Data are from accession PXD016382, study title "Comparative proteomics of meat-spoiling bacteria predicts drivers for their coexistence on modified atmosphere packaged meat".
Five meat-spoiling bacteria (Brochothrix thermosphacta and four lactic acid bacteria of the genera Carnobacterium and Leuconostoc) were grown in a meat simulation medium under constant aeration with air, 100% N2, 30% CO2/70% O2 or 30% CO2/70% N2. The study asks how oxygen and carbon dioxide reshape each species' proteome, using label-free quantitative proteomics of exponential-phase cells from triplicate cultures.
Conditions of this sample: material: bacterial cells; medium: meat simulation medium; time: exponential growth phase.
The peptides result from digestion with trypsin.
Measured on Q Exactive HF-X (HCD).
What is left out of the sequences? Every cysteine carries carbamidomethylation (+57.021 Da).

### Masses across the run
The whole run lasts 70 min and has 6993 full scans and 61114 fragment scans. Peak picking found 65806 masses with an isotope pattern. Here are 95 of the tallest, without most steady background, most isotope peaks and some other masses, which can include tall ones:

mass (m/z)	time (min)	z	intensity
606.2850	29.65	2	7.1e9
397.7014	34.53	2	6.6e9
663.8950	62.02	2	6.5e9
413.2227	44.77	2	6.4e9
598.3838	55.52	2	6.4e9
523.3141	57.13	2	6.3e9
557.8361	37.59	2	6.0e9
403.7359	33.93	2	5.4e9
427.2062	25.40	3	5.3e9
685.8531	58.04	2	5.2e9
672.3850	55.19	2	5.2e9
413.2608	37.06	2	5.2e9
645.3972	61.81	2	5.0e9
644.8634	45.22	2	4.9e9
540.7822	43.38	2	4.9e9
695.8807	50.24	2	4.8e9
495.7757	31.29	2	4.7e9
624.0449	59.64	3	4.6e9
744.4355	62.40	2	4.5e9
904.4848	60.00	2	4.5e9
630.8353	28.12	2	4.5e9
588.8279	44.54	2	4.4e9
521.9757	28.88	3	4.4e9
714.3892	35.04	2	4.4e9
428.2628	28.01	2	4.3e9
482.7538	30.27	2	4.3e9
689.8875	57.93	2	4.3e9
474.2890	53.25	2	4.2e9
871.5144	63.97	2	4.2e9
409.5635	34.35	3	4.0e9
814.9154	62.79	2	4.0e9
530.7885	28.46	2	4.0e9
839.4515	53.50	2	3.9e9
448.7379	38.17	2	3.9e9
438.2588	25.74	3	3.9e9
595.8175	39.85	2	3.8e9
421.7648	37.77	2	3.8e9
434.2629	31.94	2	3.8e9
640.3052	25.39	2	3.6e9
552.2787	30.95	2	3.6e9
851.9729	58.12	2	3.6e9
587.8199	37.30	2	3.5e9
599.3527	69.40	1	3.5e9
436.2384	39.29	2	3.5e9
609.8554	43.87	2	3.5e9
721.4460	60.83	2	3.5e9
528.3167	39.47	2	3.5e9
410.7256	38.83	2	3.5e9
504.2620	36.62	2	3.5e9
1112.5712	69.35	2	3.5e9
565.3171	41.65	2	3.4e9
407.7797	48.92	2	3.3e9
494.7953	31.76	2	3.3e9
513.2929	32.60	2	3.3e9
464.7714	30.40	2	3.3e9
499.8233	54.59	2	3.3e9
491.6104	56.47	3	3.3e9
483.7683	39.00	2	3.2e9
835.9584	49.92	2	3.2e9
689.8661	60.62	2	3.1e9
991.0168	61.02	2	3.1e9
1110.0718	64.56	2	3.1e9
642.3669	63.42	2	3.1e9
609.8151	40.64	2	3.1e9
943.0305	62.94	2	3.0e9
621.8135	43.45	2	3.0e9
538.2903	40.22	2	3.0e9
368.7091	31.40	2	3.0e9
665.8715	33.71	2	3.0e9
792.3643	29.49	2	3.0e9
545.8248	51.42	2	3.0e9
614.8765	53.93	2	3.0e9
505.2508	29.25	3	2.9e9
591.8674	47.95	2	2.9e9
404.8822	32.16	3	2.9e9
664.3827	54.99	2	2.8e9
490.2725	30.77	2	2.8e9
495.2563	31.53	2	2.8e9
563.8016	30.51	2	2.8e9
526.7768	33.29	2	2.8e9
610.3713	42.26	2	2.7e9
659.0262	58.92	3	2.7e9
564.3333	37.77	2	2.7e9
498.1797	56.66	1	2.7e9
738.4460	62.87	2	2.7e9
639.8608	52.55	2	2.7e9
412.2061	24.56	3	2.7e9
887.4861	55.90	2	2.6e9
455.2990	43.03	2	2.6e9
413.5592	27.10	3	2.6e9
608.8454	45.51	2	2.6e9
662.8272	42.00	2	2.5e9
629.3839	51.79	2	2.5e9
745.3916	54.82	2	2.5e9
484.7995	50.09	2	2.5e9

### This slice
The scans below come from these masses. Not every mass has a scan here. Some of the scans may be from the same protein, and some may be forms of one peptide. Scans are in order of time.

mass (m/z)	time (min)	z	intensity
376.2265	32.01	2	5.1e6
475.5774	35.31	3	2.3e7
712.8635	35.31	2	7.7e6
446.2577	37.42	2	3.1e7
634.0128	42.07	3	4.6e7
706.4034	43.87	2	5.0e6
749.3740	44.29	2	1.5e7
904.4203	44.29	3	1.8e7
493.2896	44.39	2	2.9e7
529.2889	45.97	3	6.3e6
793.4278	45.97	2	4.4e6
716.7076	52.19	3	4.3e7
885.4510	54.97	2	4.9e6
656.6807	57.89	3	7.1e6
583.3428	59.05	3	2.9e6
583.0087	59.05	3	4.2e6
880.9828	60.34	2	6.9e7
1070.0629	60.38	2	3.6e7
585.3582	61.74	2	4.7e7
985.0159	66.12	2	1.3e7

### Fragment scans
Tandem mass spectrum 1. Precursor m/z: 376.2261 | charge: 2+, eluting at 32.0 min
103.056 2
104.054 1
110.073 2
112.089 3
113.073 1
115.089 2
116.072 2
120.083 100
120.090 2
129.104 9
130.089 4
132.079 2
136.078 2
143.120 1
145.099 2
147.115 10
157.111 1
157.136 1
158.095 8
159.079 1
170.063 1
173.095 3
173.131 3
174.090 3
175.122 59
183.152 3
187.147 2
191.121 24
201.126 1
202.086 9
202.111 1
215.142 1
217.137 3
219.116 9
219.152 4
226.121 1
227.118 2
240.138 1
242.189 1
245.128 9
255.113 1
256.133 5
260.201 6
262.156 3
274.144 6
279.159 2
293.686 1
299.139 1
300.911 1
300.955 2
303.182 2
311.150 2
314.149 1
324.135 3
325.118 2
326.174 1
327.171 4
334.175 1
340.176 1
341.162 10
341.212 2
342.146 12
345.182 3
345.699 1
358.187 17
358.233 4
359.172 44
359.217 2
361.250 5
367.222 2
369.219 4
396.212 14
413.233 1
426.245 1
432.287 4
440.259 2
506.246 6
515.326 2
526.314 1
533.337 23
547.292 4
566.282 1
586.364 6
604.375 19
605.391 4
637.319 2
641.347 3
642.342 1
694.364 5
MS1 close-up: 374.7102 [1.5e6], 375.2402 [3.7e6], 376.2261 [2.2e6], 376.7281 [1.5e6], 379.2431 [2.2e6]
Labelled peaks: y1 +K 147.115; y2 +I 260.201; y3 +T 361.250; y4 +A 432.287; y5 +T 533.337; y6 +A 604.375; b2 +FA 219.116; y1-H2O 129.104; y1-NH3 130.089; y2-H2O 242.189; y5-H2O 515.326; y6-H2O 586.364; y6-H2O^2 293.686; a2 191.121; prec-H2O^2 367.222; TAT-H2O internal 256.133; TAT internal 274.144; ATAT internal 345.182; imm. F 120.083
Proposed sequence: FATATIK
Probability correct: 0.99
Lower-ranked matches: -
From: 23S rRNA (Uracil(1939)-C(5))-methyltransferase RlmD (CKN69_01990, A0A7Z8D0I2)

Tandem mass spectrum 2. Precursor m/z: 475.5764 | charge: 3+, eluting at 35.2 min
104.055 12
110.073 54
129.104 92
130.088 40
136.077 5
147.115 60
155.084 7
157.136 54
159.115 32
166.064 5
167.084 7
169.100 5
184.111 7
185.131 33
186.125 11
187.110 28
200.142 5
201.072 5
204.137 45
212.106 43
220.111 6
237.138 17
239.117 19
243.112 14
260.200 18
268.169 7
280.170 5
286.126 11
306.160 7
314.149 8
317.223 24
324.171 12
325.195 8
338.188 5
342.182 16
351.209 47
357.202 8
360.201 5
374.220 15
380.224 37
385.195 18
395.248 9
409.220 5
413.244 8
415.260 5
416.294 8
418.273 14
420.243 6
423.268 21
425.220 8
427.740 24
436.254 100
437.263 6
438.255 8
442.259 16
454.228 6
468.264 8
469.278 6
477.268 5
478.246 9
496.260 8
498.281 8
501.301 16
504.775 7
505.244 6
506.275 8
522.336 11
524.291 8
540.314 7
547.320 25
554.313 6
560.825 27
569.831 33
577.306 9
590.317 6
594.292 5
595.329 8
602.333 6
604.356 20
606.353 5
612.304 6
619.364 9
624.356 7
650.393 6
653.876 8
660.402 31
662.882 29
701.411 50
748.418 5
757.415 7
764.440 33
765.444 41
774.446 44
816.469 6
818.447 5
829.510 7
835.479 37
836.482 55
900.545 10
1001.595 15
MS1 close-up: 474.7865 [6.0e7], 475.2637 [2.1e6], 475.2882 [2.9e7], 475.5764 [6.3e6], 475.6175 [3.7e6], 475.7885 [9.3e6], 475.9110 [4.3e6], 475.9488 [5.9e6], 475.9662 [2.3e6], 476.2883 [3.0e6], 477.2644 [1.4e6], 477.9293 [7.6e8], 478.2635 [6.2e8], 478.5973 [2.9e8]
Labelled peaks: y3 +GQR 360.201; y5 +EI 602.333; y7 +TI 816.469; y8^2 +H 477.268; y10^2 +PE 590.317; y8-H2O^2 468.264; imm. M 104.055; imm. H 110.073
Proposed sequence: MNPEHTIEIGQR
Probability correct: 0.90
Lower-ranked matches: -
From: 23S rRNA (Uracil(1939)-C(5))-methyltransferase RlmD (CKN69_01990, A0A7Z8D0I2)

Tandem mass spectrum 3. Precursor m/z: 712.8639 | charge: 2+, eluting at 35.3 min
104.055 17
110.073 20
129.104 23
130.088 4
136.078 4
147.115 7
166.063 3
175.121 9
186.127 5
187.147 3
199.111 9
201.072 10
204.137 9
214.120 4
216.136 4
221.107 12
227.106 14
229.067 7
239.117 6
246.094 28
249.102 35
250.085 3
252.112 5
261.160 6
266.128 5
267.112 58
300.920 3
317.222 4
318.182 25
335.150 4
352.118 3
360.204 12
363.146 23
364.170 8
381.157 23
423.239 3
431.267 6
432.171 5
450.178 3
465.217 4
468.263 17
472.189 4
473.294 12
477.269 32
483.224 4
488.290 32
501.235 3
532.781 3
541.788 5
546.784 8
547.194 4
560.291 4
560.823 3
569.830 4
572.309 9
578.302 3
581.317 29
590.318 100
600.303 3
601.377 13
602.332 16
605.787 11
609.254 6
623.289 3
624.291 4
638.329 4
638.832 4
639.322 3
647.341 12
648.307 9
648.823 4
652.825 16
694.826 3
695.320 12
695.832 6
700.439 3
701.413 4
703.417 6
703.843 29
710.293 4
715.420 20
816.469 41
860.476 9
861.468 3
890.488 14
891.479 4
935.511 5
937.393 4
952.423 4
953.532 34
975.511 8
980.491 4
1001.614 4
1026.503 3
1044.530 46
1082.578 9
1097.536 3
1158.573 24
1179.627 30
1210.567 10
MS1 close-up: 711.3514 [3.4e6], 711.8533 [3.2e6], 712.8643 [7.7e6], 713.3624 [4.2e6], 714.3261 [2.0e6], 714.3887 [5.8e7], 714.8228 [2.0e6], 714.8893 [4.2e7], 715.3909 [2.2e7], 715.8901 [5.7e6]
Same neutral mass as scan 2, in a different charge state and at about the same time. Recurring here: that scan's y3, y5, y7, y8^2 and y10^2.
Labelled peaks: y1 +R 175.121; y3 +GQ 360.204; y4 +I 473.294; y5 +E 602.332; y6 +I 715.420; y7 +T 816.469; y8 +H 953.532; y8^2 477.269; y9 +E 1082.578; y9^2 541.788; y10 +P 1179.627; y10^2 590.318; y11^2 +N 647.341; b2 +MN 246.094; b4 +PE 472.189; b5 +H 609.254; y8-H2O 935.511; y8-H2O^2 468.263; y9-H2O^2 532.781; y10-H2O^2 581.317; y11-H2O^2 638.329; y11-NH3^2 638.832; b2-NH3 229.067; PEHT internal 465.217; PEHTI internal 578.302; imm. M 104.055; imm. H 110.073
Proposed sequence: MNPEHTIEIGQR
Probability correct: 0.99
Lower-ranked matches: -
From: 23S rRNA (Uracil(1939)-C(5))-methyltransferase RlmD (CKN69_01990, A0A7Z8D0I2)

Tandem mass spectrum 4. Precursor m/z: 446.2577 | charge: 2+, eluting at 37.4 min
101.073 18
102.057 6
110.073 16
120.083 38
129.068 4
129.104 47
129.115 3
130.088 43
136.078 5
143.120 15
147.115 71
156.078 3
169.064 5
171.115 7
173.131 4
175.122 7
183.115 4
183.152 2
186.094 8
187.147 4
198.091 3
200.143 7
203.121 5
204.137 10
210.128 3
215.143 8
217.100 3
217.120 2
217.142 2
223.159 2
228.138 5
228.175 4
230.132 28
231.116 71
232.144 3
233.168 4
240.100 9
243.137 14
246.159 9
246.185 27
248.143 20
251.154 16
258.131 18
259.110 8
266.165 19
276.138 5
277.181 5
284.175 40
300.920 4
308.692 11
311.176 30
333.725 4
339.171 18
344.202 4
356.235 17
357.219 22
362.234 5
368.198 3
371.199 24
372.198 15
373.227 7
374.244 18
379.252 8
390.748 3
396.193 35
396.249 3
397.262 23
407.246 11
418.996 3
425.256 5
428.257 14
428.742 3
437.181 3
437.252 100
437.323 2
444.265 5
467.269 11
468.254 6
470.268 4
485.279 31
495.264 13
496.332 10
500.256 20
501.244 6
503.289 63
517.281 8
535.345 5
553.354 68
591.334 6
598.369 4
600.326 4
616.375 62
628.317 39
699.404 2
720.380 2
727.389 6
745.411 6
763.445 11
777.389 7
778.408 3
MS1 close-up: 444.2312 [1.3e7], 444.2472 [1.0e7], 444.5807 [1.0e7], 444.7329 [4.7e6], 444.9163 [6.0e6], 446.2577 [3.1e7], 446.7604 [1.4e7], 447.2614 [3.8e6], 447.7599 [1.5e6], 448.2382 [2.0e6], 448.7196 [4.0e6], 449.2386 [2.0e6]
Labelled peaks: y1 +K 147.115; y2 +V 246.185; y3 +Q 374.244; y4 +E 503.289; y5 +L 616.375; y5^2 308.692; y6 +F 763.445; b2 +QF 276.138; y1-H2O 129.104; y1-NH3 130.088; y2-H2O 228.175; y3-H2O 356.235; y3-NH3 357.219; y4-H2O 485.279; y5-H2O 598.369; b2-NH3 259.110; b3-NH3 372.198; b4-H2O 500.256; b4-NH3 501.244; b5-H2O 628.317; b6-H2O 727.389; a1 101.073; a2 248.143; prec-H2O^2 437.252; QV-CO internal 200.143; LE-CO internal 215.143; QV internal 228.138; LE internal 243.137; LEQ internal 371.199; LEQV internal 470.268; imm. E 102.057; imm. F 120.083
Proposed sequence: QFLEQVK
Probability correct: 0.99
Lower-ranked matches: -
From: 23S rRNA (Uracil(1939)-C(5))-methyltransferase RlmD (CKN69_01990, A0A7Z8D0I2)

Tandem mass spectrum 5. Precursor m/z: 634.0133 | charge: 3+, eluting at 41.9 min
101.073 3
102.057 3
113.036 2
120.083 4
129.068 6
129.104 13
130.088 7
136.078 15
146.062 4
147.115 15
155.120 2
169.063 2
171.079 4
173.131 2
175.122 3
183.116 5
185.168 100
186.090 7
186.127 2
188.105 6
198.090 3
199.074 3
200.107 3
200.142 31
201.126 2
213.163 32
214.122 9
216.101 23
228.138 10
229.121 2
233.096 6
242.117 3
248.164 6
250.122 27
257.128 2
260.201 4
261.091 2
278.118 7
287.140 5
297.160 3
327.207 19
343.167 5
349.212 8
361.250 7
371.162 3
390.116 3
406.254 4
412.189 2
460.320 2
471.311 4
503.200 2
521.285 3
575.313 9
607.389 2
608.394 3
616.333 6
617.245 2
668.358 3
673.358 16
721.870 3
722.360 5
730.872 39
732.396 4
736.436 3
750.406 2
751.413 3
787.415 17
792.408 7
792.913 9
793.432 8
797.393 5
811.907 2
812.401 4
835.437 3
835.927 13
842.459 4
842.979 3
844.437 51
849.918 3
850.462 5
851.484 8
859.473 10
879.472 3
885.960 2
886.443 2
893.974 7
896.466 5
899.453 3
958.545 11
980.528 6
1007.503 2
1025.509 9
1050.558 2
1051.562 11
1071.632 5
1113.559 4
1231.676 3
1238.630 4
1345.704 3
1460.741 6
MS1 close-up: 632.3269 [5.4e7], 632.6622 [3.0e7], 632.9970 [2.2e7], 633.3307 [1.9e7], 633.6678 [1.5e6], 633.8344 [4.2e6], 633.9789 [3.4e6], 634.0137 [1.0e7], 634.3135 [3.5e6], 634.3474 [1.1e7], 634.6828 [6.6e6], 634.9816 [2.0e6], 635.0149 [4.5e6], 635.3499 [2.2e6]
Labelled peaks: y1 +K 147.115; y2 +T 248.164; y3 +T 349.212; y5 +PE 575.313; y7 +QR 859.473; y8 +V 958.545; y9 +L 1071.632; y10^2 +C 616.333; y11 +N 1345.704; y11^2 673.358; y12 +D 1460.741; y12^2 730.872; y13^2 +I 787.415; y14^2 +N 844.437; y15^2 +V 893.974; b2 +LV 213.163; b3 +N 327.207; y1-H2O 129.104; y1-NH3 130.088; y12-H2O^2 721.870; y12-NH3^2 722.360; y14-H2O^2 835.437; y14-NH3^2 835.927; a2 185.168; VN-CO internal 186.127; NI-CO internal 200.142; ID-CO internal 201.126; VN internal 214.122; NI internal 228.138; ID internal 229.121; NID internal 343.167; DNC internal 390.116; IDNC internal 503.200; imm. Q 101.073; imm. E 102.057
Proposed sequence: LVNIDNCLVQRPETTK
Probability correct: 0.99
Lower-ranked matches: -
From: 23S rRNA (Uracil(1939)-C(5))-methyltransferase RlmD (CKN69_01990, A0A7Z8D0I2)

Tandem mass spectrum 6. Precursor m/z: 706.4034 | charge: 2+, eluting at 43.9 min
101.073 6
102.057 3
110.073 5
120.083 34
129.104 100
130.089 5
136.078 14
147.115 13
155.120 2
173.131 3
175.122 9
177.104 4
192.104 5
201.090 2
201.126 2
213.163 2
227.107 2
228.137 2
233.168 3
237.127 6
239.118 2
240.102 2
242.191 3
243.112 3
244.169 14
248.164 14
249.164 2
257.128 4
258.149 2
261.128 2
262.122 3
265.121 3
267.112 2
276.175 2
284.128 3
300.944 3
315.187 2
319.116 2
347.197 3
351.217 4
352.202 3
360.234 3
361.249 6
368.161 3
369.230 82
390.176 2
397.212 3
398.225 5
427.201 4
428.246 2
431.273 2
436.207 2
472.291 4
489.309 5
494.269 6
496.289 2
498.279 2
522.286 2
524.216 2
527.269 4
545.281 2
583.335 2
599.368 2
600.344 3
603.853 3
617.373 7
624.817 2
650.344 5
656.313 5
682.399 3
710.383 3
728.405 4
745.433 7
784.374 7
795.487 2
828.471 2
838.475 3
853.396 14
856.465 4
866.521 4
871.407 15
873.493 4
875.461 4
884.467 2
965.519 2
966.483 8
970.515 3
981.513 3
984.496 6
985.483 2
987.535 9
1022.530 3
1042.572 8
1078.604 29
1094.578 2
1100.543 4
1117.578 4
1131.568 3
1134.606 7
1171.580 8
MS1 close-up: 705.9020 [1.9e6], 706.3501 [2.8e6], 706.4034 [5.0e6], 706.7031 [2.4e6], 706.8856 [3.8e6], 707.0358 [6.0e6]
Labelled peaks: y1 +R 175.122; y3 +PP 369.230; y6 +VVD 682.399; y7 +L 795.487; y8 +A 866.521; y10 +PD 1078.604; y11^2 +K 603.853; b5 545.281; b8 +ALV 828.471; b10 +VD 1042.572; y3-H2O 351.217; y3-NH3 352.202; b3-H2O 315.187; b5-H2O 527.269; a2 177.104; PDA internal 284.128; PDAL internal 397.212; imm. F 120.083
Proposed sequence: GFKPDALVVDPPR picked at isotope +1
Probability correct: 0.99
Lower-ranked matches: -
From: 23S rRNA (Uracil(1939)-C(5))-methyltransferase RlmD (CKN69_01990, A0A7Z8D0I2)

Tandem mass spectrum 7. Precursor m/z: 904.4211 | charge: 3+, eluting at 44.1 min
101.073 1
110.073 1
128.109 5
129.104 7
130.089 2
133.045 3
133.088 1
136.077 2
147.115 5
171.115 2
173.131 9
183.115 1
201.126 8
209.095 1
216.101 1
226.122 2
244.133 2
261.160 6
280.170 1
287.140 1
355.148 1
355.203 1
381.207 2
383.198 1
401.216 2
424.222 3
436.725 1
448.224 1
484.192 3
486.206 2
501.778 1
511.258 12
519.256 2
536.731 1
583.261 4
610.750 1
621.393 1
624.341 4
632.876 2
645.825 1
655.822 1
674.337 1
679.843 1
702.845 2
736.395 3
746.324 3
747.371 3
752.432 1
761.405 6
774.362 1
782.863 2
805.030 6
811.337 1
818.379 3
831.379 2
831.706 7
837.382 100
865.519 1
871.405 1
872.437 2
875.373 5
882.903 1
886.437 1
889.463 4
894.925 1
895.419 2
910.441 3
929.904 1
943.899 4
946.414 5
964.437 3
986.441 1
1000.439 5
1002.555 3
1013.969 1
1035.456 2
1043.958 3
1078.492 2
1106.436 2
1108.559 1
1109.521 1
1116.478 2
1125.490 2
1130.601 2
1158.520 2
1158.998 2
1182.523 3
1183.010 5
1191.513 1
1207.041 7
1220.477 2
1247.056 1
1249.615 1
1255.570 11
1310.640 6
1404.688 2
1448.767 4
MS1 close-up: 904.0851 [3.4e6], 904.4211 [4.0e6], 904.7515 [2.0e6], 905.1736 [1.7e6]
Labelled peaks: y1 +K 147.115; y2 +N 261.160; y3 +Y 424.222; y4 +S 511.258; y5 +L 624.341; y6 +H 761.405; y6^2 381.207; y7 +Q 889.463; y8 +L 1002.555; y8^2 501.778; y9 +Q 1130.601; y10^2 +C 645.825; y11^2 +G 674.337; y12 +G 1404.688; y12^2 702.845; y13^2 +C 782.863; y14^2 +A 818.379; y15^2 +E 882.903; y16^2 +Y 964.437; y17^2 +V 1013.969; y18^2 +E 1078.492; y19^2 +C 1158.520; y20^2 +P 1207.041; y20^3 805.030; y21^2 +P 1255.570; y21^3 837.382; b2 +VT 201.126; b18^2 1043.958; y1-H2O 129.104; y1-NH3 130.089; y2-NH3 244.133; y7-NH3 872.437; y7-NH3^2 436.725; y13-NH3^2 774.362; y21-NH3^2 1247.056; b2-H2O 183.115; b3-H2O 280.170; b18-NH3^2 1035.456; a2 173.131; PPC internal 355.148; PPCE internal 484.192; PCEV internal 486.206; PPCEV internal 583.261; PPCEVY internal 746.324; imm. Q 101.073; imm. H 110.073; imm. C(cam) 133.045; imm. Y 136.077
Proposed sequence: VTPPCEVYEACGGCQLQHLSYNK picked at isotope +1
Probability correct: 0.99
Lower-ranked matches: -
From: 23S rRNA (Uracil(1939)-C(5))-methyltransferase RlmD (CKN69_01990, A0A7Z8D0I2)

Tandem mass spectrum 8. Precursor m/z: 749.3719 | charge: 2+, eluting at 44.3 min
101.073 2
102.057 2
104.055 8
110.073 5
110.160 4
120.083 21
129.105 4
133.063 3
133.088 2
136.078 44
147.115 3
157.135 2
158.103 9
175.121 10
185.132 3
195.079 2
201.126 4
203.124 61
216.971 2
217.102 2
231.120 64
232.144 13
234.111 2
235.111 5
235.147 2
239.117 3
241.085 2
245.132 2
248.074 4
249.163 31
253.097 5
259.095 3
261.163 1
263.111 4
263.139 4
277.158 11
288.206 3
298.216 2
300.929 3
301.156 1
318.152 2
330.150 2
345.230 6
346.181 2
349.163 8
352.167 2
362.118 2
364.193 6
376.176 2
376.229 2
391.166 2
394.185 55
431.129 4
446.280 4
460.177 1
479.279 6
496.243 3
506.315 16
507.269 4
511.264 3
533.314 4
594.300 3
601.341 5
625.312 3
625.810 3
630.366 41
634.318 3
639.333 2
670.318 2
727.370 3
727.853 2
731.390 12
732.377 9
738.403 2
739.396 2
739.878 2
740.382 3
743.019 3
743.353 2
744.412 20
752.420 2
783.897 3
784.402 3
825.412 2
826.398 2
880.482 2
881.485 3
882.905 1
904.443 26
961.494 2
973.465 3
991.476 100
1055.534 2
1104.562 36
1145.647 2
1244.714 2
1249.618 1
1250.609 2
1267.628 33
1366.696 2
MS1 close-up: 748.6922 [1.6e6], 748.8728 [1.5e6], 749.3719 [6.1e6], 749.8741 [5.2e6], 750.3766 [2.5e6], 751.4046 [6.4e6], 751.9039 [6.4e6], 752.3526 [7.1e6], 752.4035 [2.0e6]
Labelled peaks: y1 +R 175.121; y2 +G 232.144; y3 +L 345.230; y4 +T 446.280; y5 +S 533.314; y6 +P 630.366; y7 +N 744.412; y8 +C 904.443; y9 +S 991.476; y9^2 496.243; y10 +I 1104.562; y11 +Y 1267.628; y11^2 634.318; y12 +V 1366.696; b2 +MV 231.120; b3 +Y 394.185; b4 +I 507.269; b5 +S 594.300; y7-NH3^2 364.193; y9-H2O 973.465; y11-H2O 1249.618; y11-NH3 1250.609; y11-H2O^2 625.312; y11-NH3^2 625.810; b3-H2O 376.176; a2 203.124; a4 479.279; IS internal 201.126; SC internal 248.074; YI-CO internal 249.163; YI internal 277.158; SCN internal 362.118; VYI internal 376.229; imm. M 104.055; imm. Y 136.078
Proposed sequence: MVYISCNPSTLGR
Probability correct: 0.99
Lower-ranked matches: -
From: 23S rRNA (Uracil(1939)-C(5))-methyltransferase RlmD (CKN69_01990, A0A7Z8D0I2)

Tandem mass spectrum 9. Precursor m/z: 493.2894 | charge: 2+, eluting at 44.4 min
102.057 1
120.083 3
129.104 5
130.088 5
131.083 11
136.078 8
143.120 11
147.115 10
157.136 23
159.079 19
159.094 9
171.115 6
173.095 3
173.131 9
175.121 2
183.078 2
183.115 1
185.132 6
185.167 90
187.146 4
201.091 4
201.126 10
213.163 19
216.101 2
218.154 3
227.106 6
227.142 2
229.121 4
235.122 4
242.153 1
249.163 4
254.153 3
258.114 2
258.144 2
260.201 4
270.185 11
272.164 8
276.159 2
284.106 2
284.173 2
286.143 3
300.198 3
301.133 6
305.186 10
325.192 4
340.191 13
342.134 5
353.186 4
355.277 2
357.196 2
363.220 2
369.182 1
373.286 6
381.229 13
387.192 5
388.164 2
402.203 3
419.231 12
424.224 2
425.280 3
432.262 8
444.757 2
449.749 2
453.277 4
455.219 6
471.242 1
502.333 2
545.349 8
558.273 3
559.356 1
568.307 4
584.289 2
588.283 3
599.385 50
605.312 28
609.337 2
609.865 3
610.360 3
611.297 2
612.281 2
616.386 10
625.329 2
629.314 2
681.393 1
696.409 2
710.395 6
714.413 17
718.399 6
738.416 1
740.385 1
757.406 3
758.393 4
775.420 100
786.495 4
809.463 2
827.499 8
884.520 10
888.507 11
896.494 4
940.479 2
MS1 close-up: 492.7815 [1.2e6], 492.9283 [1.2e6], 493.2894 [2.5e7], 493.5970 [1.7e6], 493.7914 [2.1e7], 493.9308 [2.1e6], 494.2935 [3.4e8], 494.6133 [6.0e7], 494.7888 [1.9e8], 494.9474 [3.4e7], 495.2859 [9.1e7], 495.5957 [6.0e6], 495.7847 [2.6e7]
Labelled peaks: y1 +K 147.115; y2 +I 260.201; y3 +L 373.286; y4 +E 502.333; y5 +P 599.385; y5^2 300.198; y6 +D 714.413; y7 +L 827.499; y8 +G 884.520; b2 +TG 159.079; b3 +L 272.164; b4 +D 387.192; y1-H2O 129.104; y1-NH3 130.088; y3-H2O 355.277; y6-H2O 696.409; b3-H2O 254.153; b4-H2O 369.182; a2 131.083; GLD internal 286.143; PEL internal 340.191; DPE internal 342.134; PELI internal 453.277; LDPE internal 455.219; imm. E 102.057
Proposed sequence: TGLDPELIK
Probability correct: 0.99
Lower-ranked matches: -
From: 23S rRNA (Uracil(1939)-C(5))-methyltransferase RlmD (CKN69_01990, A0A7Z8D0I2)
Likely also present: EAGLALGLSR (2+, m/z 493.79): y1 175.121; b2 201.091; b3 258.114; y4 432.262; y5 545.349; y6 616.386; y8 786.495

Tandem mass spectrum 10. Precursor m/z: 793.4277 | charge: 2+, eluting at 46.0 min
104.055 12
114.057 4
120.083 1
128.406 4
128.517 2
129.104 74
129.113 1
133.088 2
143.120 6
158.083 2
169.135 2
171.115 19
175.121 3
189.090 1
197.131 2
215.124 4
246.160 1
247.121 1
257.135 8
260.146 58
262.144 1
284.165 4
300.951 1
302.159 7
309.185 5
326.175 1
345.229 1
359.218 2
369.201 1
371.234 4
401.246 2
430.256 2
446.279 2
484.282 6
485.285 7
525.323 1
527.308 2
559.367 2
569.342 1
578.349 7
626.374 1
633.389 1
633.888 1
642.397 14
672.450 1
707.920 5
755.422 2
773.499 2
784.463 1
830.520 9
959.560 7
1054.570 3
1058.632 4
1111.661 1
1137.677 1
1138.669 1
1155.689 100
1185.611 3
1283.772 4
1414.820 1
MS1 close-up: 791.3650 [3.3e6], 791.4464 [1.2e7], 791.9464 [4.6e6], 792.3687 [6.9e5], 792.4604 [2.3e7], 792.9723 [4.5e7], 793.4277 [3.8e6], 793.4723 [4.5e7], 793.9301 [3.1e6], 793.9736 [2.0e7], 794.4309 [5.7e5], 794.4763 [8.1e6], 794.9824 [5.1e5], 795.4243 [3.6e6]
Labelled peaks: y5 525.323; y10 1054.570; y11 +M 1185.611; b2 +TS 189.090; b4 +LV 401.246; y1-H2O 129.104; y4-NH3 371.234; b3-H2O 284.165; imm. M 104.055
Proposed sequence: TSLVMGEETIHLAGK
Probability correct: 0.90
Lower-ranked matches: -
From: 23S rRNA (Uracil(1939)-C(5))-methyltransferase RlmD (CKN69_01990, A0A7Z8D0I2)
Likely also present: AVMKPVEGTILTVAR (2+, m/z 792.97): b2 171.115; y1 175.121; y2 246.160; b3 302.159; y3 345.229; b4 430.256; y4 446.279; b5 527.308; y5 559.367; y6 672.450; b7 755.422; y7 773.499; y8 830.520; y10 1058.632; y11 1155.689

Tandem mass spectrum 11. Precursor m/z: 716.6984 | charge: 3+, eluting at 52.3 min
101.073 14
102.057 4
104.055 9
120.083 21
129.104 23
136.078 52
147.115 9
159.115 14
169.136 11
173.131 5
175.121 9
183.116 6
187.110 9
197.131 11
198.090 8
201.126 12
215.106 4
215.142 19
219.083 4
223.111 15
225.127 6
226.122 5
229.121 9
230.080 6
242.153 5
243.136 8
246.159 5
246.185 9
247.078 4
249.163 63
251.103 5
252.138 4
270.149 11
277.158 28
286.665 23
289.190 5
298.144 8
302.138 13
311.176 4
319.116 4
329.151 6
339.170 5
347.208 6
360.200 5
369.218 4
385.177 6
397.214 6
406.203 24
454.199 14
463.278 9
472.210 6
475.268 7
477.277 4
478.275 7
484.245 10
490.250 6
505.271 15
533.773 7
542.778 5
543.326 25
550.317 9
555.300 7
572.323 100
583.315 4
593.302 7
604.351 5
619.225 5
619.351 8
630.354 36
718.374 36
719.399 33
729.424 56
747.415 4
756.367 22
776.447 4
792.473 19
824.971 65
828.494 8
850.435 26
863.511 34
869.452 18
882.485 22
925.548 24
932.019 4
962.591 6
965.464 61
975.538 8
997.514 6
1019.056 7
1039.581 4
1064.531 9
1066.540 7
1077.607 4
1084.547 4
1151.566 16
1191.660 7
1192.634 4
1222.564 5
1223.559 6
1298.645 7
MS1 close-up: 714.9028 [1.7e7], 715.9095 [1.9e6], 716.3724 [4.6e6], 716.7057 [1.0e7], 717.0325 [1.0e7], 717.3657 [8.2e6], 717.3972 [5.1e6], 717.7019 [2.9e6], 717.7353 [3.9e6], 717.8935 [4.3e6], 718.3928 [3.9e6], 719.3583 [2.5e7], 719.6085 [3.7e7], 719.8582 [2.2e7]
Labelled peaks: y1 +R 175.121; y2 +A 246.159; y3 +T 347.208; y4 +Q 475.268; y5 +P 572.323; y5^2 286.665; y6 +F 719.399; y6^2 360.200; y7 +M 850.435; y8 +D 965.464; y9 +V 1064.531; y10 +S 1151.566; b2 +SY 251.103; b4 +KV 478.275; b5 +D 593.302; b6 +Y 756.367; b7 +L 869.452; b8 +Q 997.514; b9 +S 1084.547; b9^2 542.778; b11 +VD 1298.645; y5-NH3 555.300; b8-H2O^2 490.250; b9-H2O 1066.540; b9-H2O^2 533.773; a2 223.111; SVD internal 302.138; imm. Q 101.073; imm. M 104.055; imm. F 120.083; imm. Y 136.078
Proposed sequence: SYKVDYLQSVDMFPQTAR
Probability correct: 0.99
Lower-ranked matches: -
From: 23S rRNA (Uracil(1939)-C(5))-methyltransferase RlmD (CKN69_01990, A0A7Z8D0I2)

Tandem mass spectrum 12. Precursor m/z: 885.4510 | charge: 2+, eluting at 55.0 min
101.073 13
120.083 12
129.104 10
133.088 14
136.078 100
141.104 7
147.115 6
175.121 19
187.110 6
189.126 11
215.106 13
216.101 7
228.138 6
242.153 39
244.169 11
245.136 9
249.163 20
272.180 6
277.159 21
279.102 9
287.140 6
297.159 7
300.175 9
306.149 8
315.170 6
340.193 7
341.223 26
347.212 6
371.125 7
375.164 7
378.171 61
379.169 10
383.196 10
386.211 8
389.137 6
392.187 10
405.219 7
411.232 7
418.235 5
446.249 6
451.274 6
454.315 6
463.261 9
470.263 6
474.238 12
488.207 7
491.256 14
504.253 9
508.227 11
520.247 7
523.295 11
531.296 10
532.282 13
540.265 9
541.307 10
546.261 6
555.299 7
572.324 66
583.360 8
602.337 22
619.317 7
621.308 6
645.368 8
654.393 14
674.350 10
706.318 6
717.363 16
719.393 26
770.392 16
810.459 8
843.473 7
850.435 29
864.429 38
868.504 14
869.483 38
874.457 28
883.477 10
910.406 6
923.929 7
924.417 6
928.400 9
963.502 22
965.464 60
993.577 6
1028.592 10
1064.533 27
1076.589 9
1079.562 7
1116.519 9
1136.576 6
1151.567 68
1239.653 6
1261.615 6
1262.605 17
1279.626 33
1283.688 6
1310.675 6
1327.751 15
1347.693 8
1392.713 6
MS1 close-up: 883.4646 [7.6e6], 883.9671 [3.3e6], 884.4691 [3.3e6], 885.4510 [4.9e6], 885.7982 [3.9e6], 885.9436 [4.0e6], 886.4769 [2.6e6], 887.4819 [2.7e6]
Relative to scan 11, this peptide measures about 378.19 Da lighter. The peaks in common include scan 11's y1, y3, y5, y6, y7, y8, y9 and y10. Moved by the same mass: that scan's b6 to 378.171 (b3 here), b7 to 491.256 (b4 here), b8 to 619.317 (b5 here).
Labelled peaks: y1 +R 175.121; y3 +TA 347.212; y5 +PQ 572.324; y6 +F 719.393; y7 +M 850.435; y8 +D 965.464; y9 +V 1064.533; y10 +S 1151.567; y11 +Q 1279.626; y12 +L 1392.713; b2 +VD 215.106; b3 +Y 378.171; b4 +L 491.256; b5 +Q 619.317; y5-NH3 555.299; y11-H2O 1261.615; y11-NH3 1262.605; a2 187.110; a4 463.261; DYL internal 392.187; YLQ internal 405.219; FPQT internal 474.238; DYLQ internal 520.247; imm. Q 101.073; imm. F 120.083; imm. Y 136.078
Proposed sequence: VDYLQSVDMFPQTAR
Probability correct: 0.90
Lower-ranked matches: -
From: 23S rRNA (Uracil(1939)-C(5))-methyltransferase RlmD (CKN69_01990, A0A7Z8D0I2)
Likely also present: VSQAINQTPDKYAYLVFDAGVAER (3+, m/z 885.80): b3 315.170; b4 386.211; y5 531.296; y6 602.337; y7 717.363; y8 864.429; y9 963.502; y10 1076.589; y11 1239.653

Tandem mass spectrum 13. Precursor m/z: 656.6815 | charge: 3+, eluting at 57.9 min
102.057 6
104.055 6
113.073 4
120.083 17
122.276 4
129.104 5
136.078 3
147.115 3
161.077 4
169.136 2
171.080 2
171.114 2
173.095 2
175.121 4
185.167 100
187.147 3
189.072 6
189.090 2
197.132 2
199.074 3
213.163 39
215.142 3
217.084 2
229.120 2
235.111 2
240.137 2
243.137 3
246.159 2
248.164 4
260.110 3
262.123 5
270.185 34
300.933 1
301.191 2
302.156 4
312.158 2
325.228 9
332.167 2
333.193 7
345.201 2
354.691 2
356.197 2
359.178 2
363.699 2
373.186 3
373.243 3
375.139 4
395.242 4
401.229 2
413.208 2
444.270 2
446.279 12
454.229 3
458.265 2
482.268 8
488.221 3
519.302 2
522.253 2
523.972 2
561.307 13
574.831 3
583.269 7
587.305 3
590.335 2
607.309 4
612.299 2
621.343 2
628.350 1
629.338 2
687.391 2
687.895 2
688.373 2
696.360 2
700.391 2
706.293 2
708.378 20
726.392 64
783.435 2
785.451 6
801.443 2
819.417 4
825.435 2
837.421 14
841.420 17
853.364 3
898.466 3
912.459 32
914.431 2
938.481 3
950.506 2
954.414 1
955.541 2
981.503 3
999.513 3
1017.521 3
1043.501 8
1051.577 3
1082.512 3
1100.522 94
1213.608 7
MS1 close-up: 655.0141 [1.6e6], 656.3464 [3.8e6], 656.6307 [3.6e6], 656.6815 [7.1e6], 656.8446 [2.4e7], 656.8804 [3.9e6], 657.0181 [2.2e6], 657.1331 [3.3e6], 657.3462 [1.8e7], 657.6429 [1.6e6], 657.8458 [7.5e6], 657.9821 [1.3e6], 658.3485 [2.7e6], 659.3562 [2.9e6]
Labelled peaks: y1 +R 175.121; y2 +A 246.159; y3 +S 333.193; y4 +L 446.279; y5 +D 561.307; y6 +F 708.378; y6^2 354.691; y7 +E 837.421; y8 +L 950.506; b2 +ES 217.084; b7 801.443; b7^2 401.229; b9 +DT 1017.521; b2-H2O 199.074; b3-H2O 312.158; b4-H2O 413.208; b7-H2O 783.435; b8-H2O 898.466; b9-H2O 999.513; a1 102.057; a2 189.090; imm. F 120.083
Proposed sequence: ESLTEKLDTLEFDLSAR picked at isotope +1
Probability correct: 0.99
Lower-ranked matches: -
From: 23S rRNA (Uracil(1939)-C(5))-methyltransferase RlmD (CKN69_01990, A0A7Z8D0I2)

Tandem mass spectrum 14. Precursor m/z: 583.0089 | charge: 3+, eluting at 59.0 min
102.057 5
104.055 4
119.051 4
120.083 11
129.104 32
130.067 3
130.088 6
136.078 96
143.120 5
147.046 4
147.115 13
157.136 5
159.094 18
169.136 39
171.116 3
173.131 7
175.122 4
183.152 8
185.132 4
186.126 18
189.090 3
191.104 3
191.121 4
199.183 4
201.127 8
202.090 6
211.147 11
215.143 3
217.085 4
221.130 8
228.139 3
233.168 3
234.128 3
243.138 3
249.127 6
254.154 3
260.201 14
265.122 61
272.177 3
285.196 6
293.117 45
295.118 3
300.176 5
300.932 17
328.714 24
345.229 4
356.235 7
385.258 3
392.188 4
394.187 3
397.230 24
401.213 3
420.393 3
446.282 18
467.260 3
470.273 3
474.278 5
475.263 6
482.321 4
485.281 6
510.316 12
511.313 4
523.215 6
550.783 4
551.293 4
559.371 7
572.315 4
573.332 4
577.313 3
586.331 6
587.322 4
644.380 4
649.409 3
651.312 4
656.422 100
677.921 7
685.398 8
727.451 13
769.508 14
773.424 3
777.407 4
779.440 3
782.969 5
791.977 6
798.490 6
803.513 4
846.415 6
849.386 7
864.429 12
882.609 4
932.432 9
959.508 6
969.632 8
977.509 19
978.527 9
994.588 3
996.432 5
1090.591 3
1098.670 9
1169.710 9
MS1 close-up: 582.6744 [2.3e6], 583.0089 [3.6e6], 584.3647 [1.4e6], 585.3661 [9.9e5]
Labelled peaks: y1 +K 147.115; y2 +L 260.201; y3 +W 446.282; y4 +L 559.371; y5 +P 656.422; y5^2 328.714; y6 +L 769.508; y6^2 385.258; y8 +SL 969.632; y9 +E 1098.670; y10 +A 1169.710; y11^2 +K 649.409; y12^2 +G 677.921; y13^2 +V 727.451; y14^2 +E 791.977; b2 +YE 293.117; b3 +V 392.188; b5 +GK 577.313; b8 +AES 864.429; b9 +L 977.509; b10 +L 1090.591; y1-H2O 129.104; y1-NH3 130.088; y14-H2O^2 782.969; b8-H2O 846.415; a2 265.122; SL-CO internal 173.131; LP-CO internal 183.152; GK internal 186.126; ES-CO internal 189.090; SL internal 201.127; LP internal 211.147; ES internal 217.085; LW-CO internal 272.177; VGK internal 285.196; LW internal 300.176; VGKA internal 356.235; PLW internal 397.230; LPLW internal 510.316; imm. E 102.057; imm. Y 136.078; imm. W 159.094
Proposed sequence: YEVGKAESLLPLWLK picked at isotope +1
Probability correct: 0.99
Lower-ranked matches: -
From: 23S rRNA (Uracil(1939)-C(5))-methyltransferase RlmD (CKN69_01990, A0A7Z8D0I2)

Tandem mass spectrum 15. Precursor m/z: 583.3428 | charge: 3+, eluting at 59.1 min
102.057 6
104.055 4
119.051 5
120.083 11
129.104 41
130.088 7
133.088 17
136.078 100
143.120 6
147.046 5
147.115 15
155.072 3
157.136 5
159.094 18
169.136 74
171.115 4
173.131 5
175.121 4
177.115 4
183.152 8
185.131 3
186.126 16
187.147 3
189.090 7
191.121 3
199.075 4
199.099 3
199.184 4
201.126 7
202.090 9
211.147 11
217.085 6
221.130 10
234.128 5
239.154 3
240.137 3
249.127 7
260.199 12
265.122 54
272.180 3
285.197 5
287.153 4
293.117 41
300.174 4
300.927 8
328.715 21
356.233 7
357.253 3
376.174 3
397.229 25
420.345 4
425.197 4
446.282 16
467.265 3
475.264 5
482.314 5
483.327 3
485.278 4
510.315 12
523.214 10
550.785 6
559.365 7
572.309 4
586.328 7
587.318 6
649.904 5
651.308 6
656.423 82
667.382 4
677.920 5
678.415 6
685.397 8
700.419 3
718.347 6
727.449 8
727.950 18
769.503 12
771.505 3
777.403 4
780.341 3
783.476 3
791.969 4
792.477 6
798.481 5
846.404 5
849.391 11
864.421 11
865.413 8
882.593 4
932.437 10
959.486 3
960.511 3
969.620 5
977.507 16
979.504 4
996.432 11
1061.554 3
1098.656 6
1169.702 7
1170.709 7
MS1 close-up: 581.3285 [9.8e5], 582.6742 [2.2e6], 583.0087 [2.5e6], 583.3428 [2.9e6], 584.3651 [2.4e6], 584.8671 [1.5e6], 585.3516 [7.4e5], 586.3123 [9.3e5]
Labelled peaks: y1 +K 147.115; y2 +L 260.199; y3 +W 446.282; y4 +L 559.365; y5 +P 656.423; y5^2 328.715; y6 +L 769.503; y7 +L 882.593; y8 +S 969.620; y9 +E 1098.656; y10 +A 1169.702; y12^2 +GK 677.920; y13^2 +V 727.449; y14^2 +E 791.969; b2 +YE 293.117; b7 777.403; b8 +S 864.421; b9 +L 977.507; y1-H2O 129.104; y1-NH3 130.088; b8-H2O 846.404; b9-H2O 959.486; a2 265.122; SL-CO internal 173.131; LP-CO internal 183.152; GK internal 186.126; ES-CO internal 189.090; ES-H2O internal 199.075; SL internal 201.126; LP internal 211.147; ES internal 217.085; LW-CO internal 272.180; VGK internal 285.197; LW internal 300.174; VGKA internal 356.233; PLW internal 397.229; LPLW internal 510.315; imm. E 102.057; imm. Y 136.078; imm. W 159.094; y12^2 13C 678.415; y13^2 13C 727.950; y14^2 13C 792.477; y10 13C 1170.709
Proposed sequence: YEVGKAESLLPLWLK picked at isotope +2
Probability correct: 0.99
Lower-ranked matches: -
From: 23S rRNA (Uracil(1939)-C(5))-methyltransferase RlmD (CKN69_01990, A0A7Z8D0I2)

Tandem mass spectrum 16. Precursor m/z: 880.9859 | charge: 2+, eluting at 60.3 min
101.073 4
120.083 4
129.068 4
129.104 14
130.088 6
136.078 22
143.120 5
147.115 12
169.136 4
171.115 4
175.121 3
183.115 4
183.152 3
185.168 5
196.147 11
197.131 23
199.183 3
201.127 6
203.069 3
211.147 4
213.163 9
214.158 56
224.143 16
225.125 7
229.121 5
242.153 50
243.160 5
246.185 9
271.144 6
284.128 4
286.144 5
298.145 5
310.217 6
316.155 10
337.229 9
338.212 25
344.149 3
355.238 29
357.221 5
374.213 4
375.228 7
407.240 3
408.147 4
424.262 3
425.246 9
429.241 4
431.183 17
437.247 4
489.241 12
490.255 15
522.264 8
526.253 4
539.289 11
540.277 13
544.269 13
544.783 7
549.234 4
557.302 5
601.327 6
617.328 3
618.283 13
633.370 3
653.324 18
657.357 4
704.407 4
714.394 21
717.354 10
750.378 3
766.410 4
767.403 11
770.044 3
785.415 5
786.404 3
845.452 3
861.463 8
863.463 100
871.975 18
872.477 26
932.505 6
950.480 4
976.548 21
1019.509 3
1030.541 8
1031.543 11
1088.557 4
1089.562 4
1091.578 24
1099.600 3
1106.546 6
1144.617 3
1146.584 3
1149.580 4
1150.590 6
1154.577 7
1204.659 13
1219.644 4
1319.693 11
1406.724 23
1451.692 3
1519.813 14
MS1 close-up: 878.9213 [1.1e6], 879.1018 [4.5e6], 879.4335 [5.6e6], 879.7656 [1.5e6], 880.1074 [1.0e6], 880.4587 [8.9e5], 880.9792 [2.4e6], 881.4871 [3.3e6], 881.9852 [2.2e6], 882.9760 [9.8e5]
Labelled peaks: y1 +K 147.115; y2 +V 246.185; y3 +E 375.228; y4 +D 490.255; y5 +Y 653.324; y6 +I 766.410; y7 +P 863.463; y8 +I 976.548; y9 +D 1091.578; y10 +L 1204.659; y11 +D 1319.693; y12 +S 1406.724; y13 +L 1519.813; b2 +QL 242.153; b3 +L 355.238; b5 +SD 557.302; b7 +LD 785.415; y1-H2O 129.104; y1-NH3 130.088; y3-H2O 357.221; y7-H2O 845.452; b2-H2O 224.143; b2-NH3 225.125; b3-H2O 337.229; b3-NH3 338.212; b4-H2O 424.262; b4-NH3 425.246; b5-H2O 539.289; b5-NH3 540.277; b7-H2O 767.403; a1 101.073; a2 214.158; prec-H2O^2 871.975; LS-H2O internal 183.115; IP-CO internal 183.152; LS internal 201.127; SD internal 203.069; IP internal 211.147; DL internal 229.121; LSD-H2O internal 298.145; LSD internal 316.155; DLD internal 344.149; PIY internal 374.213; YDE internal 408.147; LLSD internal 429.241; SDLD internal 431.183; PIYD internal 489.241; PIYDE internal 618.283; PIYDEV internal 717.354; imm. Y 136.078; prec-H2O^2 13C 872.477
Proposed sequence: QLLSDLDIPIYDEVK
Probability correct: 0.99
Lower-ranked matches: -
From: 23S rRNA (Uracil(1939)-C(5))-methyltransferase RlmD (CKN69_01990, A0A7Z8D0I2)

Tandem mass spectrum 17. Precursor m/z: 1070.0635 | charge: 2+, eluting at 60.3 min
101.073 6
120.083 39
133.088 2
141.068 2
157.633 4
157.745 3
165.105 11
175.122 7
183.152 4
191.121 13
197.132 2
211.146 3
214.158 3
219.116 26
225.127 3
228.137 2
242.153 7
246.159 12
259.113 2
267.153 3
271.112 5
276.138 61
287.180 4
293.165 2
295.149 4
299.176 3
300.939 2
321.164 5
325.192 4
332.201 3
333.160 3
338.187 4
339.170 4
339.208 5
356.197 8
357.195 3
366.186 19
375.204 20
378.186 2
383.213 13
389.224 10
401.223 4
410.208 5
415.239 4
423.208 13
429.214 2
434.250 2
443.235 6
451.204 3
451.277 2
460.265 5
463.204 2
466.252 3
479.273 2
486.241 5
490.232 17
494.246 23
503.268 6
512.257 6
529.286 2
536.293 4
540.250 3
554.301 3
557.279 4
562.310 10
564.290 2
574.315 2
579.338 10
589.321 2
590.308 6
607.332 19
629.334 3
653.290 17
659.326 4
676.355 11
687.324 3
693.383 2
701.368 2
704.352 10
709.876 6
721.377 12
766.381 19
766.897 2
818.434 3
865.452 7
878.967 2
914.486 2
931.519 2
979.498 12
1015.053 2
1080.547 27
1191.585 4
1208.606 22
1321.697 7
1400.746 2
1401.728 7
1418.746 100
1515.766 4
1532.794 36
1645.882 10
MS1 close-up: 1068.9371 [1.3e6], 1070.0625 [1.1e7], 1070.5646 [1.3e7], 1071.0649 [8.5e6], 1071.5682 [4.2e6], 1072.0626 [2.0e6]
Labelled peaks: y1 +R 175.122; y2 +A 246.159; y3 +E 375.204; y4 +D 490.232; y6 +LY 766.381; y7 +V 865.452; y8 +N 979.498; y9 +T 1080.547; y10 +Q 1208.606; y11 +I 1321.697; y12 +P 1418.746; y12^2 709.876; y13 +N 1532.794; y13^2 766.897; y14 +L 1645.882; b2 +AF 219.116; b3 +F 366.186; b4 +Q 494.246; b5 +L 607.332; b6 +N 721.377; b7 +P 818.434; b8 +I 931.519; y3-H2O 357.195; y10-NH3 1191.585; y12-H2O 1400.746; y12-NH3 1401.728; y12-NH3^2 701.368; y13-NH3 1515.766; b5-H2O 589.321; b5-NH3 590.308; b6-NH3 704.352; b8-NH3 914.486; a2 191.121; a4 466.252; a5 579.338; a6 693.383; PI-CO internal 183.152; PI internal 211.146; QL-CO internal 214.158; LN internal 228.137; QL internal 242.153; FF-CO internal 267.153; FQ internal 276.138; FF internal 295.149; LNP internal 325.192; PIQ internal 339.208; QLN internal 356.197; FQL internal 389.224; FFQ internal 423.208; FQLN internal 503.268; FFQL internal 536.293; PIQTN internal 554.301; imm. Q 101.073; imm. F 120.083
Proposed sequence: AFFQLNPIQTNVLYDEAR
Probability correct: 0.99
Lower-ranked matches: -
From: 23S rRNA (Uracil(1939)-C(5))-methyltransferase RlmD (CKN69_01990, A0A7Z8D0I2)

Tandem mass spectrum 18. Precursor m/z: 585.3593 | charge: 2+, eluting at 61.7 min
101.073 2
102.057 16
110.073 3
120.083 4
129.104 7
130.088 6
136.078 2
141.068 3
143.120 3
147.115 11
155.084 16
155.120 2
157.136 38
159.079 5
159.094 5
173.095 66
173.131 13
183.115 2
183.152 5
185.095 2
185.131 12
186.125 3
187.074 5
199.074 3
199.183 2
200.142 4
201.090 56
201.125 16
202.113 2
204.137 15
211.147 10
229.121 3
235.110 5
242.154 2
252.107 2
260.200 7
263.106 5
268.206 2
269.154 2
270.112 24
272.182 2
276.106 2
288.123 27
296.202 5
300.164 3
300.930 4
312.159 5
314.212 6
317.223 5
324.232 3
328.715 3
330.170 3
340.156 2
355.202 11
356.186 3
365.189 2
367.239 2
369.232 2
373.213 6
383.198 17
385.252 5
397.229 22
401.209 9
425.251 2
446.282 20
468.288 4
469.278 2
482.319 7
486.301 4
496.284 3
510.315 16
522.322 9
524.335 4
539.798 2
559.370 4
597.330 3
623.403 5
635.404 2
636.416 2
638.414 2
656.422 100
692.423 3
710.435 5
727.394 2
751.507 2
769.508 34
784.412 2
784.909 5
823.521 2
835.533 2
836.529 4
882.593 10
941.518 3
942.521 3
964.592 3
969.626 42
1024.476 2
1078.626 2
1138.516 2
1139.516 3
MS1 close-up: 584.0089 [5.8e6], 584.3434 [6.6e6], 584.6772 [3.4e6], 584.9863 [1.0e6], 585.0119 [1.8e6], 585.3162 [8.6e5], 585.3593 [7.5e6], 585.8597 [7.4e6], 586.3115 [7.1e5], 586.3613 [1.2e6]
Labelled peaks: y1 +K 147.115; y2 +L 260.200; y3 +W 446.282; y4 +L 559.370; y5 +P 656.422; y5^2 328.715; y6 +L 769.508; y7 +L 882.593; y8 +S 969.626; b2 +AE 201.090; b3 +S 288.123; b4 +L 401.209; y1-H2O 129.104; y1-NH3 130.088; b3-H2O 270.112; b4-H2O 383.198; b5-H2O 496.284; a2 173.095; a4 373.213; SL-CO internal 173.131; SL-H2O internal 183.115; LP-CO internal 183.152; SL internal 201.125; LP internal 211.147; SLL-H2O internal 296.202; ESL-H2O internal 312.159; SLL internal 314.212; LLP internal 324.232; ESL internal 330.170; PLW internal 397.229; LPLW internal 510.315; imm. E 102.057; imm. W 159.094
Proposed sequence: AESLLPLWLK
Probability correct: 0.99
Lower-ranked matches: -
From: 23S rRNA (Uracil(1939)-C(5))-methyltransferase RlmD (CKN69_01990, A0A7Z8D0I2)

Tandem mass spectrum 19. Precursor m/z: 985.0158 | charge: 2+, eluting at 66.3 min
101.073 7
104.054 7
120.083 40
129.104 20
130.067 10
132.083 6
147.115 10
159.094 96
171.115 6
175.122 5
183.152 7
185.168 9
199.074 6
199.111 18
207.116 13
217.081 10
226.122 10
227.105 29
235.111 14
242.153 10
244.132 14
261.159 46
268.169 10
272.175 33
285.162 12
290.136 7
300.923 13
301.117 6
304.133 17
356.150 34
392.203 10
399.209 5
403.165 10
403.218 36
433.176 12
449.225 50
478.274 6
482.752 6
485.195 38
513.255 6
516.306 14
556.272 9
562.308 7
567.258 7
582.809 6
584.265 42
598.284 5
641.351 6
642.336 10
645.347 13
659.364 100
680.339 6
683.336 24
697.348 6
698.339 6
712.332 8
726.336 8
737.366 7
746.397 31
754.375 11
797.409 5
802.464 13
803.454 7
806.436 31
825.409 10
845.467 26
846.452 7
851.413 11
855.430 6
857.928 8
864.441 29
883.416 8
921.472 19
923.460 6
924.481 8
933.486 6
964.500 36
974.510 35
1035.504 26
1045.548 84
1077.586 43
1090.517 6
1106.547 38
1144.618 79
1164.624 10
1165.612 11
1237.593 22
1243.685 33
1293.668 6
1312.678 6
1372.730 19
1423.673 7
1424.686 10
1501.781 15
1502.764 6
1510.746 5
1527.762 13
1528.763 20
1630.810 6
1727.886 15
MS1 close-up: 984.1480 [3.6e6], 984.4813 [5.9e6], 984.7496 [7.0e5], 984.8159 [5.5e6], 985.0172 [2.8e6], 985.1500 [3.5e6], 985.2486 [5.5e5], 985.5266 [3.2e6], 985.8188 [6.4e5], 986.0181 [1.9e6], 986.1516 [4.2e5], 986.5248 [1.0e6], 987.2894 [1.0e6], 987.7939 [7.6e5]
Labelled peaks: y1 +R 175.122; y2 +P 272.175; y3 +M 403.218; y4 +I 516.306; y5 +E 645.347; y6 +T 746.397; y7 +V 845.467; y8 +E 974.510; y9 +A 1045.548; y10 +V 1144.618; y11 +V 1243.685; y12 +E 1372.730; y13 +E 1501.781; y14 +E 1630.810; y15 +P 1727.886; y15^2 864.441; b3 +GAL 242.153; b7 726.336; b8 +V 825.409; b9 +V 924.481; y15-H2O^2 855.430; b11-H2O 1106.547; a2 101.073; a8 797.409; PEE internal 356.150; PEEE internal 485.195; PEEEV internal 584.265; PEEEVV internal 683.336; imm. M 104.054
Proposed sequence: GALPEEEVVAEVTEIMPR
Probability correct: 0.99
Lower-ranked matches: -
From: 23S rRNA (Uracil(1939)-C(5))-methyltransferase RlmD (CKN69_01990, A0A7Z8D0I2)
Likely also present: GVQISHDNLISFSEWMANDFPLGMNK (3+, m/z 984.15): y1 147.115; y2 261.159; b3 285.162; y3 392.203; y4 449.225; y5 562.308; y6 659.364; b7 737.366; y7 806.436; b8 851.413; b9 964.500; y9 1035.504; b10 1077.586; b11 1164.624; y11 1237.593; y12 1423.673; b14 1527.762

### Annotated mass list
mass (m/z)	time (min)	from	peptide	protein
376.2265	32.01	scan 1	FATATIK	23S rRNA (Uracil(1939)-C(5))-methyltransferase RlmD (A0A7Z8D0I2)
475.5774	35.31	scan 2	MNPEHTIEIGQR	23S rRNA (Uracil(1939)-C(5))-methyltransferase RlmD (A0A7Z8D0I2)
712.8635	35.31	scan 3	MNPEHTIEIGQR	23S rRNA (Uracil(1939)-C(5))-methyltransferase RlmD (A0A7Z8D0I2)
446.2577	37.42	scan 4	QFLEQVK	23S rRNA (Uracil(1939)-C(5))-methyltransferase RlmD (A0A7Z8D0I2)
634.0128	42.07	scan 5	LVNIDNCLVQRPETTK	23S rRNA (Uracil(1939)-C(5))-methyltransferase RlmD (A0A7Z8D0I2)
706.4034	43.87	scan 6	GFKPDALVVDPPR picked at isotope +1	23S rRNA (Uracil(1939)-C(5))-methyltransferase RlmD (A0A7Z8D0I2)
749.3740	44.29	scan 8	MVYISCNPSTLGR	23S rRNA (Uracil(1939)-C(5))-methyltransferase RlmD (A0A7Z8D0I2)
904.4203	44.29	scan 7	VTPPCEVYEACGGCQLQHLSYNK picked at isotope +1	23S rRNA (Uracil(1939)-C(5))-methyltransferase RlmD (A0A7Z8D0I2)
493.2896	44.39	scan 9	TGLDPELIK	23S rRNA (Uracil(1939)-C(5))-methyltransferase RlmD (A0A7Z8D0I2)
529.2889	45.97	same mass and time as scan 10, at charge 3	TSLVMGEETIHLAGK	23S rRNA (Uracil(1939)-C(5))-methyltransferase RlmD (A0A7Z8D0I2)
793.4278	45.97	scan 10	TSLVMGEETIHLAGK	23S rRNA (Uracil(1939)-C(5))-methyltransferase RlmD (A0A7Z8D0I2)
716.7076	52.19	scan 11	SYKVDYLQSVDMFPQTAR	23S rRNA (Uracil(1939)-C(5))-methyltransferase RlmD (A0A7Z8D0I2)
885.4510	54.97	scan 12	VDYLQSVDMFPQTAR	23S rRNA (Uracil(1939)-C(5))-methyltransferase RlmD (A0A7Z8D0I2)
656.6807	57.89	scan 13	ESLTEKLDTLEFDLSAR picked at isotope +1	23S rRNA (Uracil(1939)-C(5))-methyltransferase RlmD (A0A7Z8D0I2)
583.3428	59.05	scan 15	YEVGKAESLLPLWLK picked at isotope +2	23S rRNA (Uracil(1939)-C(5))-methyltransferase RlmD (A0A7Z8D0I2)
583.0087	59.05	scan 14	YEVGKAESLLPLWLK picked at isotope +1	23S rRNA (Uracil(1939)-C(5))-methyltransferase RlmD (A0A7Z8D0I2)
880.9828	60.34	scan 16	QLLSDLDIPIYDEVK	23S rRNA (Uracil(1939)-C(5))-methyltransferase RlmD (A0A7Z8D0I2)
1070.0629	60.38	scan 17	AFFQLNPIQTNVLYDEAR	23S rRNA (Uracil(1939)-C(5))-methyltransferase RlmD (A0A7Z8D0I2)
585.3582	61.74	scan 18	AESLLPLWLK	23S rRNA (Uracil(1939)-C(5))-methyltransferase RlmD (A0A7Z8D0I2)
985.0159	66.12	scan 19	GALPEEEVVAEVTEIMPR	23S rRNA (Uracil(1939)-C(5))-methyltransferase RlmD (A0A7Z8D0I2)

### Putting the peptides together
- Scans 1, 2, 3, 4, 5, 6, 7, 8, 9, 10, 11, 12, 13, 14, 15, 16, 17, 18 and 19: 17 peptides of 23S rRNA (Uracil(1939)-C(5))-methyltransferase RlmD (CKN69_01990, A0A7Z8D0I2). These scans cover residues 1-12, 39-63, 73-95, 161-176, 183-197, 232-238, 256-305, 364-378, 380-401, 411-423 and 431-448 of its 458 residues.